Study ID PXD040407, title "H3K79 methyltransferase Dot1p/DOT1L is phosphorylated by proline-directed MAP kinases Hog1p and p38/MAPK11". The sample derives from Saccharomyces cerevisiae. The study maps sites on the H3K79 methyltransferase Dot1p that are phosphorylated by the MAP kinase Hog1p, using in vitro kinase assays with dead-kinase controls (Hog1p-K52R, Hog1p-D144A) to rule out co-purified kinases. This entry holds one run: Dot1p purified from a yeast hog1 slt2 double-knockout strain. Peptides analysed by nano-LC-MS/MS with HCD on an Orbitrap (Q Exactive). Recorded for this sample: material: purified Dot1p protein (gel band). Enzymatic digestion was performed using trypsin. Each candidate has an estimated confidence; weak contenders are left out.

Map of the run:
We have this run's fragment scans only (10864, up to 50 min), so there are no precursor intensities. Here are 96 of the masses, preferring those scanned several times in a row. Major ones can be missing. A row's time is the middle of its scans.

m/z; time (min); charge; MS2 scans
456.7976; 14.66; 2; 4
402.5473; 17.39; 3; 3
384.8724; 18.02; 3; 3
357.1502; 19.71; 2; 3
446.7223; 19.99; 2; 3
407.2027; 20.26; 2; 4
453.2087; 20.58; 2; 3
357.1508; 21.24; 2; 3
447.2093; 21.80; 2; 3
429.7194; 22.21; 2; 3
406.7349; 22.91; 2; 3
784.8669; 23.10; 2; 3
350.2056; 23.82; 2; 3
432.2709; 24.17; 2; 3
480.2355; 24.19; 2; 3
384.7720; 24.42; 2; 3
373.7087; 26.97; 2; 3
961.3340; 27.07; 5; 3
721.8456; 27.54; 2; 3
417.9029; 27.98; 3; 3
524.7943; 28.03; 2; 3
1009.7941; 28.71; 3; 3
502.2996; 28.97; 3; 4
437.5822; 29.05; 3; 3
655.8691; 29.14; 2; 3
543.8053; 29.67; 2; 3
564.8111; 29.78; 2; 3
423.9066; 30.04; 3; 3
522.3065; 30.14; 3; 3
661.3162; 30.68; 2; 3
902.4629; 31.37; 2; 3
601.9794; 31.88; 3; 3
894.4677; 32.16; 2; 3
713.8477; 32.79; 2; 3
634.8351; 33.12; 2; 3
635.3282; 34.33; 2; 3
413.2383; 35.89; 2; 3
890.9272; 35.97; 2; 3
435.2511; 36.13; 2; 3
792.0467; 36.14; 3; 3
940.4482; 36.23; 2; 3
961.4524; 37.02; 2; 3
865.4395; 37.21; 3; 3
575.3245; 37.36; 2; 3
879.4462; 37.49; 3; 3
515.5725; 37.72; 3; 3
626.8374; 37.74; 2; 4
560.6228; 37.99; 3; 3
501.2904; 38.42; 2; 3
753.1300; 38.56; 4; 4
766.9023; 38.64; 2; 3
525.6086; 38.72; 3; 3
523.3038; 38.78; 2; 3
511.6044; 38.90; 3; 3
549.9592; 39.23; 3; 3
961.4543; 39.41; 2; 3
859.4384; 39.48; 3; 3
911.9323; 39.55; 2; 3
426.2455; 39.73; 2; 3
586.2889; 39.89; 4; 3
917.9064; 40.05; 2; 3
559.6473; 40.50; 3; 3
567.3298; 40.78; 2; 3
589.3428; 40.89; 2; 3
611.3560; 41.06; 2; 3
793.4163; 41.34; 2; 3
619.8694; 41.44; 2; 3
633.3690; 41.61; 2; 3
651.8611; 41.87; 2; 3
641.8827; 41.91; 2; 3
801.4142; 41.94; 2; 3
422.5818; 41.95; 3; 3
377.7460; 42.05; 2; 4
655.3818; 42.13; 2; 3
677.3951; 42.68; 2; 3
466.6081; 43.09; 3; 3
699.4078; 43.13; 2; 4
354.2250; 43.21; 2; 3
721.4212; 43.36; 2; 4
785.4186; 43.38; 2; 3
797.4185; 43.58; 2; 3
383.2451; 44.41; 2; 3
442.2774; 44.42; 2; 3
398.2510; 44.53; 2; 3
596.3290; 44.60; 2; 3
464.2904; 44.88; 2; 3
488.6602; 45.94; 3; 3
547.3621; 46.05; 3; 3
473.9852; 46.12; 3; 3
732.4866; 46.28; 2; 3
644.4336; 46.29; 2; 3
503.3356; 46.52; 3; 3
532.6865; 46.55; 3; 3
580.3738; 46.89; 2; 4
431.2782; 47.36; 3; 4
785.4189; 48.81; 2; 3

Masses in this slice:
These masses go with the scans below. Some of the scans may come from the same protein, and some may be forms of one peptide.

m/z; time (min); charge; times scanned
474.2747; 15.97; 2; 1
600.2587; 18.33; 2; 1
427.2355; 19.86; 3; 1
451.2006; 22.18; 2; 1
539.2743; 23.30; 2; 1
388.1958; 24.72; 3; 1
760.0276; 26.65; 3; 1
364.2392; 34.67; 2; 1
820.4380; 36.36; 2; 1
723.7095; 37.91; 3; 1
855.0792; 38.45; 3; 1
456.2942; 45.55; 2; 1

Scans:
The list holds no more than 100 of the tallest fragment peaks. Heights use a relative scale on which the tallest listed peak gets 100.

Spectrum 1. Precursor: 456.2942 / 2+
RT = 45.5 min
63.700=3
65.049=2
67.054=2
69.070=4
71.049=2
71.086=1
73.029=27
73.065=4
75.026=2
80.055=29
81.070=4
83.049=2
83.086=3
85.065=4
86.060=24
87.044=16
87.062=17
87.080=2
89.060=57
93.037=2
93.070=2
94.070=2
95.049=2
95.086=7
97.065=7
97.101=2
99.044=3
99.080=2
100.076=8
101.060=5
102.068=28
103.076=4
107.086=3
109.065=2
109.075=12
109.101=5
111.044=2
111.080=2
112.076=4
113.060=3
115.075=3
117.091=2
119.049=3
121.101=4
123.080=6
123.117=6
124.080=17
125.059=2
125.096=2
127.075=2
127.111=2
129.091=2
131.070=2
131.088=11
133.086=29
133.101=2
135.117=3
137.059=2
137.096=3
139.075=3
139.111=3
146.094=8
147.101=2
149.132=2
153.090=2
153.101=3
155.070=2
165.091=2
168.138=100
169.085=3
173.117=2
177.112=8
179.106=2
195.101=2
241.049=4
Putative peptide: unidentified

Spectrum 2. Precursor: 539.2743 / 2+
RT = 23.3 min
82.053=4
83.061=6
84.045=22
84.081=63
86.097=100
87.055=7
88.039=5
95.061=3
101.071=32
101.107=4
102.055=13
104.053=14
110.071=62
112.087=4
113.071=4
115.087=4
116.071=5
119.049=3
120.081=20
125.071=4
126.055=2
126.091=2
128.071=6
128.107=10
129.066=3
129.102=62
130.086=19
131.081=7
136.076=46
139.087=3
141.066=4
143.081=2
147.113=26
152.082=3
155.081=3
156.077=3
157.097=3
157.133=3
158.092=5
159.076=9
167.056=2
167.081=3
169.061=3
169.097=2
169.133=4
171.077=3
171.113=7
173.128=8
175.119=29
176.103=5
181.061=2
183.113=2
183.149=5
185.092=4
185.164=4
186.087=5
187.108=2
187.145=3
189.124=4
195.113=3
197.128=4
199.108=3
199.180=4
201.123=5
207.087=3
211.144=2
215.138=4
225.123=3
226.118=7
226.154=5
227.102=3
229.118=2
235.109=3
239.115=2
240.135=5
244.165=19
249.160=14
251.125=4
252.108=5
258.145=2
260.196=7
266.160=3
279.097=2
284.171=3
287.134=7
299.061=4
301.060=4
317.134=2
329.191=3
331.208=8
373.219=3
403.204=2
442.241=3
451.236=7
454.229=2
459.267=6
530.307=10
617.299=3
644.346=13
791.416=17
Putative peptide: TGQFNAQGVR [probable, 90%]
Source protein: Ribonucleases P/MRP protein subunit POP1 (POP1, P41812)
Fragment annotation: 84.05 (Q-NH3 immonium), 87.06 (N immonium), 101.07 (Q immonium), 112.09 (R-NH3 immonium), 120.08 (F immonium), 131.08 (a2), 141.07 (b2-H2O), 158.09 (y1-NH3), 159.08 (b2), 175.12 (y1), 287.13 (b3), 331.21 (y3), 442.24 (y4-NH3), 459.27 (y4), 530.31 (y5), 644.35 (y6), 791.42 (y7)

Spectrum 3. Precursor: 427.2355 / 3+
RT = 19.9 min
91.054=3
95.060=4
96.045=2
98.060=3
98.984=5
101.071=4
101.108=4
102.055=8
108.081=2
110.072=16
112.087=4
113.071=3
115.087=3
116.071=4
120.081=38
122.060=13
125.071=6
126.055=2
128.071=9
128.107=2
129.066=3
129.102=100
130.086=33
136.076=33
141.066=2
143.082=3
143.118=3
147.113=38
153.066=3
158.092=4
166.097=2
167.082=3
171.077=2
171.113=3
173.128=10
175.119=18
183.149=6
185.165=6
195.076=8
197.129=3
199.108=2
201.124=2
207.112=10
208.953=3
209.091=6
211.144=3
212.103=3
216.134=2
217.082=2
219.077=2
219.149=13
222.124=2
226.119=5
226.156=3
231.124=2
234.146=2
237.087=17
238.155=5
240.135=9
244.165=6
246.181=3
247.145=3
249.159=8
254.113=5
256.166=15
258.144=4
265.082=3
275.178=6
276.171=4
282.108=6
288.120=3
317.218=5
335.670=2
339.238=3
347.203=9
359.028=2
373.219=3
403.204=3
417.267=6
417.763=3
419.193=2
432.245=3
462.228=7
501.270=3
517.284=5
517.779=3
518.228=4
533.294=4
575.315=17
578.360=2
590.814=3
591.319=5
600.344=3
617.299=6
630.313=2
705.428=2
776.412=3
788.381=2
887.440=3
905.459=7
Putative peptide: VFKEDKTDAVK [confident, 99%]
Source protein: E3 ubiquitin-protein ligase BRE1 (BRE1, Q07457)
Fragment annotation: 101.11 (K immonium), 102.06 (E immonium), 120.08 (F immonium), 129.10 (y1-H2O), 130.09 (y1-NH3), 147.11 (y1), 219.15 (a2), 246.18 (y2), 247.15 (b2), 258.14 (y5-H2O 2+), 288.12 (int(TDA)), 317.22 (y3), 432.25 (y4), 501.27 (int(KEDK)), 517.28 (y9 2+), 533.29 (y5), 590.81 (y10 2+), 776.41 (y7), 887.44 (y8-H2O), 905.46 (y8)

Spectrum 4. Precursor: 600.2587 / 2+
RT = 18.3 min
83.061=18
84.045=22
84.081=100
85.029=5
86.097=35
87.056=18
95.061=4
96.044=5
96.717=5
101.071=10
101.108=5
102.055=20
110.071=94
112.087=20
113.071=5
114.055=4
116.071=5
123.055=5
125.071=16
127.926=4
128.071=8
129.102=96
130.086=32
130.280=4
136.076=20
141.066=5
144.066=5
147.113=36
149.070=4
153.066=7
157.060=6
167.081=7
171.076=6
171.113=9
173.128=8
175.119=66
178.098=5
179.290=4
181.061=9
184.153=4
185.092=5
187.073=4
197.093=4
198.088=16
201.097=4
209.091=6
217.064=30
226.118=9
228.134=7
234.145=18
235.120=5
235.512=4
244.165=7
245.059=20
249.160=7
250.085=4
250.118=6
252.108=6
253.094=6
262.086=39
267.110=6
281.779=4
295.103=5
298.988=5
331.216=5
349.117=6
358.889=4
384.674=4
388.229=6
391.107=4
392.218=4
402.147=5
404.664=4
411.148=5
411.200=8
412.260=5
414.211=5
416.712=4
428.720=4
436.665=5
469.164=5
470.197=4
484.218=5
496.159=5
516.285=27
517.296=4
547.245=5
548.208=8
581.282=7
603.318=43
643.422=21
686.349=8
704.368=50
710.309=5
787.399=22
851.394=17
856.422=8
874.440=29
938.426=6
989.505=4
Putative peptide: M(ox)NSM(ox)TSGANVR [confident, 99%]
Source protein: Meiotic sister-chromatid recombination protein 3 (MSC3, Q05812)
Fragment annotation: 87.06 (N immonium), 112.09 (R-NH3 immonium), 175.12 (y1), 198.09 (b2-CH4SO), 245.06 (b2-NH3), 262.09 (b2), 349.12 (b3), 388.23 (y3), 496.16 (b4), 516.29 (y5), 603.32 (y6), 686.35 (y7-H2O), 704.37 (y7), 787.40 (y8-CH4SO), 851.39 (y8), 874.44 (y9-CH4SO), 938.43 (y9)

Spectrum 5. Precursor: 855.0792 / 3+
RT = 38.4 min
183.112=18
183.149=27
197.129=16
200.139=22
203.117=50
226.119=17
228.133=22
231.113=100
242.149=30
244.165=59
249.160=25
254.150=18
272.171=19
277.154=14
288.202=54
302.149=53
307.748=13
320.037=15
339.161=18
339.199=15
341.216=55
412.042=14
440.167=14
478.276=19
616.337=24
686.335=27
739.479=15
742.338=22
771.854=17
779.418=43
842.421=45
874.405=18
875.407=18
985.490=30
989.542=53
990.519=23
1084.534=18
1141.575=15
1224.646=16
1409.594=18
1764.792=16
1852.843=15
Putative peptide: no reliable match

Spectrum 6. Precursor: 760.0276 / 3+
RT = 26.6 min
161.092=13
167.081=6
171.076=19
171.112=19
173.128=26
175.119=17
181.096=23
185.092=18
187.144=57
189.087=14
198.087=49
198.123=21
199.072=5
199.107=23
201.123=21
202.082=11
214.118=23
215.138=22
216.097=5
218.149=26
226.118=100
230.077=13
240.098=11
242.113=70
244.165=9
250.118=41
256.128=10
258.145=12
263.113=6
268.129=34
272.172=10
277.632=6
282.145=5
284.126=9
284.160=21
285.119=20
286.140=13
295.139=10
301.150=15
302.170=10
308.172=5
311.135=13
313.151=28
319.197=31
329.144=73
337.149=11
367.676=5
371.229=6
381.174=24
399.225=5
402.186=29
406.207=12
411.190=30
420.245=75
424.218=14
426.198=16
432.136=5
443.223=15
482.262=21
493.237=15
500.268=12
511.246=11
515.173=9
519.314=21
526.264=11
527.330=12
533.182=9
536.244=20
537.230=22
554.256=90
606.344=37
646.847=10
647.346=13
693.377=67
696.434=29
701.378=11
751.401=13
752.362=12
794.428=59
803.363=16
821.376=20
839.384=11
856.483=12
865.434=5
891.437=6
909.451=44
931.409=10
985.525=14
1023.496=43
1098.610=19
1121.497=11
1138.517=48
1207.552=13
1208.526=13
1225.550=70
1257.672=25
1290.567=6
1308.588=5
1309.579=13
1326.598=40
Putative peptide: unassigned

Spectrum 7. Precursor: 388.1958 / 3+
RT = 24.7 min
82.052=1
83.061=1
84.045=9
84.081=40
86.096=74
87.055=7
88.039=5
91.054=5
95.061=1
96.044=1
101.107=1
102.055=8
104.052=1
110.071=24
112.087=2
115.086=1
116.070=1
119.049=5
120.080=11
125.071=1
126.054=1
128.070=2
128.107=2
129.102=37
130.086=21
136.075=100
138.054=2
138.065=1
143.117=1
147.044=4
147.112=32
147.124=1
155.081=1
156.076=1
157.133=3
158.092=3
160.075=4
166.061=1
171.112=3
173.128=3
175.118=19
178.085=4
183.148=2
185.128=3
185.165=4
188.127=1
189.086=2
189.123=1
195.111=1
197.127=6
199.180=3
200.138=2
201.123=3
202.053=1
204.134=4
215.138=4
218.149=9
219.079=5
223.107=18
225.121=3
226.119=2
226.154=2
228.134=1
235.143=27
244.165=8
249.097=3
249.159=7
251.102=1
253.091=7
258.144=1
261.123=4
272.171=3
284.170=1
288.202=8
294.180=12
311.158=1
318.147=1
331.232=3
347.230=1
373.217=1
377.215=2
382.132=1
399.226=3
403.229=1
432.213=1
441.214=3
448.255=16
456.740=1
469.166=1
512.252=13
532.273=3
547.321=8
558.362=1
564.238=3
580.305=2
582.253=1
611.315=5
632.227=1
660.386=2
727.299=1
Putative peptide: SYDHESLLAK [confident, 99%]
Source protein: E3 ubiquitin-protein ligase BRE1 (BRE1, Q07457)
Fragment annotation: 84.05 (E-H2O immonium), 84.08 (K-NH3 immonium), 86.10 (L/I immonium), 88.04 (D immonium), 101.11 (K immonium), 102.06 (E immonium), 110.07 (H immonium), 129.10 (y1-H2O), 130.09 (y1-NH3), 136.08 (Y immonium), 147.11 (y1), 157.13 (int(LA-CO)), 185.13 (int(LA)), 200.14 (y2-H2O), 201.12 (y2-NH3), 218.15 (y2), 223.11 (a2), 251.10 (b2), 253.09 (int(DH)), 331.23 (y3), 382.13 (int(DHE)), 399.23 (y7 2+), 456.74 (y8 2+), 469.17 (int(DHES)), 632.23 (b5), 660.39 (y6)

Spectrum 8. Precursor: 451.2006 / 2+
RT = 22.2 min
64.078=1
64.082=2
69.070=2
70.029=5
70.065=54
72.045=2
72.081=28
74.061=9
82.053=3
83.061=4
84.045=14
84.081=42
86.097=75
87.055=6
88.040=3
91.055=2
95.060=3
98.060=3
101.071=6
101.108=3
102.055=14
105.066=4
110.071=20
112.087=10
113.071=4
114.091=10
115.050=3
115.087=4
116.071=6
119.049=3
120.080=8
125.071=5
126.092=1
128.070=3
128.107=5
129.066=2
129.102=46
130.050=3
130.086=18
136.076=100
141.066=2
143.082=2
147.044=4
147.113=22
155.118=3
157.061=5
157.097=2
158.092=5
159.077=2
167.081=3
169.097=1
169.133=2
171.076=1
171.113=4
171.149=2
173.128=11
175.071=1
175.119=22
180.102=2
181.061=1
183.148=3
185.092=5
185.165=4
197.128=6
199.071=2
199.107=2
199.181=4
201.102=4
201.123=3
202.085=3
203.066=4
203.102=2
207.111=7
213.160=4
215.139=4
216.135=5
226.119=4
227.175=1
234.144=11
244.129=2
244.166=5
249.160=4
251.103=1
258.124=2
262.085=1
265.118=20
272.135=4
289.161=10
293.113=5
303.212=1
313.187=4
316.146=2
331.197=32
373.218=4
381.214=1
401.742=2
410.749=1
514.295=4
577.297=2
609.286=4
Putative peptide: none found

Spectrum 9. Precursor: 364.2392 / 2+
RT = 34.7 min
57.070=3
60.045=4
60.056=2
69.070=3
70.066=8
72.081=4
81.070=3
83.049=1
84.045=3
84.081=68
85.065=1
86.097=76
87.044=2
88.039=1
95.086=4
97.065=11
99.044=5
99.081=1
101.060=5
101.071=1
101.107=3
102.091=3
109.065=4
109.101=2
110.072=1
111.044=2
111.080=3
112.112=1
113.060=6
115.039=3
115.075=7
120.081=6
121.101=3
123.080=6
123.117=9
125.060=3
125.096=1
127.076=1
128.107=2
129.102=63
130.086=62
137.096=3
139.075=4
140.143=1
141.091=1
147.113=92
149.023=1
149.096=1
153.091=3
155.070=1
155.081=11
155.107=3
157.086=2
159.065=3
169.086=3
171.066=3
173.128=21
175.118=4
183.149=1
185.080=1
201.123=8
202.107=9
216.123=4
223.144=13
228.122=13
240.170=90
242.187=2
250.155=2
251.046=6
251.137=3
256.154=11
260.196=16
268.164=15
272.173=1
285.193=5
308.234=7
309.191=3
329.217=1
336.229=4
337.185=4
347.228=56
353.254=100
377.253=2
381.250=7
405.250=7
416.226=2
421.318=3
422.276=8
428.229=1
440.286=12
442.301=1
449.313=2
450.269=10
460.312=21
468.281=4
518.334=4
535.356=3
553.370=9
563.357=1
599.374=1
Putative peptide: GPIISIK [possible, 40%]
Fragment annotation: 60.05 (S immonium), 70.07 (P immonium), 84.08 (K-NH3 immonium), 86.10 (L/I immonium), 101.11 (K immonium), 129.10 (y1-H2O), 130.09 (y1-NH3), 147.11 (y1), 155.08 (b2), 173.13 (int(IS-CO)), 201.12 (int(IS)), 240.17 (a3), 242.19 (y2-H2O), 250.16 (b3-H2O), 260.20 (y2), 268.16 (b3), 329.22 (y3-H2O), 347.23 (y3), 353.25 (a4), 381.25 (b4), 440.29 (a5), 442.30 (y4-H2O), 450.27 (b5-H2O), 460.31 (y4), 468.28 (b5), 563.36 (b6-H2O)

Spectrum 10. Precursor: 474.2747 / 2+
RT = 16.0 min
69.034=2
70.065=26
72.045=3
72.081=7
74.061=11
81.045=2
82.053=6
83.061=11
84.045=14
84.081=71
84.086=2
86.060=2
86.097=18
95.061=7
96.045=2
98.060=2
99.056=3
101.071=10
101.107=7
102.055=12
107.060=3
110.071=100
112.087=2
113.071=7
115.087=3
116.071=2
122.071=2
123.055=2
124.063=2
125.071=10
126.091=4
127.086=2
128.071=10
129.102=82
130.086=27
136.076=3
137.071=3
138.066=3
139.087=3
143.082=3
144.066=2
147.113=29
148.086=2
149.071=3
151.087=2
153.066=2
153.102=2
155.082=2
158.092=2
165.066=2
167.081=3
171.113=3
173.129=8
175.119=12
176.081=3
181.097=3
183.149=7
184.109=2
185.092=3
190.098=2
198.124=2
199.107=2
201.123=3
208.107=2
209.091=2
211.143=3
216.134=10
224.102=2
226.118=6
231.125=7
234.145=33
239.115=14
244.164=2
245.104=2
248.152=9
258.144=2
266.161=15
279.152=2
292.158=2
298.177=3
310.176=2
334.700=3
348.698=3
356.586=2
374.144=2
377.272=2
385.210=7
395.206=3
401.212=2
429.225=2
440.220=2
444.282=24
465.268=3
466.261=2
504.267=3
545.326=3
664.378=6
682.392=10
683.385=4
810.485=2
Putative peptide: no reliable match

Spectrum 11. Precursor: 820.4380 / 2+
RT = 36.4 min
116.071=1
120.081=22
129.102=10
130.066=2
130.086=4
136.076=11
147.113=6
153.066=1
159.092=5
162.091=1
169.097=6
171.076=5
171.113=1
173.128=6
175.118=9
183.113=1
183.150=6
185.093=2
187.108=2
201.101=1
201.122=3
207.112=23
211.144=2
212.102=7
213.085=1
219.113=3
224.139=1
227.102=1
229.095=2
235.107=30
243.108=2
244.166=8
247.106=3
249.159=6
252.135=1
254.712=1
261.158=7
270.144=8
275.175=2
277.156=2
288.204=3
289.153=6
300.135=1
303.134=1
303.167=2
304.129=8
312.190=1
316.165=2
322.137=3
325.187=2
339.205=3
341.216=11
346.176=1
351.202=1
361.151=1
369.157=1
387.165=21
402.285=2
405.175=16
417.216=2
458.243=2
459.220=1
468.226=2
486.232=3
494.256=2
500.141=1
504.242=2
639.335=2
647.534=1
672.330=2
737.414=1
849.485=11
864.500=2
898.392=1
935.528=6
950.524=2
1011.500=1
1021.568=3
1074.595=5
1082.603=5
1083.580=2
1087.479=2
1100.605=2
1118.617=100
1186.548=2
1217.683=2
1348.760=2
Putative peptide: SFSTVPATPLTYSLR [confident, 99%]
Source protein: Ubiquitin carboxyl-terminal hydrolase 1 (UBP1, P25037)
Fragment annotation: 120.08 (F immonium), 136.08 (Y immonium), 169.10 (int(PA)), 173.13 (int(TV-CO)), 175.12 (y1), 183.11 (int(TV-H2O)), 183.15 (int(PL-CO)), 201.12 (int(TV)), 207.11 (a2), 211.14 (int(PL)), 235.11 (b2), 252.14 (int(PAT-H2O)), 270.14 (int(PAT)), 288.20 (y2), 304.13 (b3-H2O), 312.19 (int(TPL)), 322.14 (b3), 405.18 (b4-H2O), 504.24 (b5-H2O), 639.34 (y5), 672.33 (b7-H2O), 849.49 (y7), 950.52 (y8), 1021.57 (y9), 1100.61 (y10-H2O), 1118.62 (y10), 1217.68 (y11)

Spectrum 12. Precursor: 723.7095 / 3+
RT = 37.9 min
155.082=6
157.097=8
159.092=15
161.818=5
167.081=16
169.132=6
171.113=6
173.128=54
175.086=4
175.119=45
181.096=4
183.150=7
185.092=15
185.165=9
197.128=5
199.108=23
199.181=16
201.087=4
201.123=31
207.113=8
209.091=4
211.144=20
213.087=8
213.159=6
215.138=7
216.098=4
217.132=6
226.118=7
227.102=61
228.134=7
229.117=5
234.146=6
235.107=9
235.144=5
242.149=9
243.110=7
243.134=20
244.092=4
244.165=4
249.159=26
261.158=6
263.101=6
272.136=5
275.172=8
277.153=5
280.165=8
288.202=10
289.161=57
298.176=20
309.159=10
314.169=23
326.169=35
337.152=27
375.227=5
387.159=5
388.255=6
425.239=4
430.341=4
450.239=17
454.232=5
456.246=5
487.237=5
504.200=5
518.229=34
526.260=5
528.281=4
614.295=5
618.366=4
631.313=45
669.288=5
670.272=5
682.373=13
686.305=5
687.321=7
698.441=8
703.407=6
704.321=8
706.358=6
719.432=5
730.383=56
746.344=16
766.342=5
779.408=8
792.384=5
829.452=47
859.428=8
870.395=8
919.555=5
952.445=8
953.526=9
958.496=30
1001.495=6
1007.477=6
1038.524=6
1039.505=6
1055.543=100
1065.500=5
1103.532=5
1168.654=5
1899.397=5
Putative peptide: SLSSSNQPSLLPEVVLNDNR [confident, 99%]
Source protein: Inositol hexakisphosphate kinase 1 (KCS1, Q12494)
Fragment annotation: 157.10 (int(PS-CO)), 167.08 (int(PS-H2O)), 173.13 (a2), 175.12 (y1), 183.15 (int(LP-CO)), 185.09 (int(PS)), 185.17 (int(VL-CO)), 199.11 (int(PE-CO)), 201.12 (b2), 209.09 (int(PE-H2O)), 211.14 (int(LP)), 213.16 (int(VL)), 226.12 (int(QP)), 227.10 (int(PE)), 228.13 (int(LN)), 229.12 (int(EV)), 243.11 (int(NQ)), 272.14 (y2-NH3), 280.17 (int(PSL-H2O)), 289.16 (y2), 298.18 (int(PSL)), 326.17 (int(PEV)), 387.16 (y3-NH3), 425.24 (int(PEVV)), 518.23 (y4), 528.28 (y9 2+), 614.30 (y5-NH3), 631.31 (y5), 686.31 (b7-H2O), 704.32 (b7), 730.38 (y6), 829.45 (y7), 870.40 (b9-H2O), 958.50 (y8), 1001.50 (b10), 1038.52 (y9-NH3), 1055.54 (y9)

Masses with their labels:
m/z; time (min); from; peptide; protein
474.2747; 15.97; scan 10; unknown; -
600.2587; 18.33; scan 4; M(ox)NSM(ox)TSGANVR; MSC3
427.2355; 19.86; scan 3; VFKEDKTDAVK; BRE1
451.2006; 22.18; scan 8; unknown; -
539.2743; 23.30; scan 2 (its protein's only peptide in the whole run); TGQFNAQGVR; POP1 (rests on one peptide)
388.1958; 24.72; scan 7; SYDHESLLAK; BRE1
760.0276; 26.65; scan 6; unknown; -
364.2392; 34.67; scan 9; GPIISIK (only a guess); -
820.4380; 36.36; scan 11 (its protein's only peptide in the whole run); SFSTVPATPLTYSLR; UBP1 (rests on one peptide)
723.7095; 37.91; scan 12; SLSSSNQPSLLPEVVLNDNR; KCS1
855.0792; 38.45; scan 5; unknown; -
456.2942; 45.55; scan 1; unknown; -

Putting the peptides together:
- Scans 3 and 7: 2 peptides of E3 ubiquitin-protein ligase BRE1 (BRE1, Q07457). These scans cover residues 189-199 and 314-323 of its 700 residues.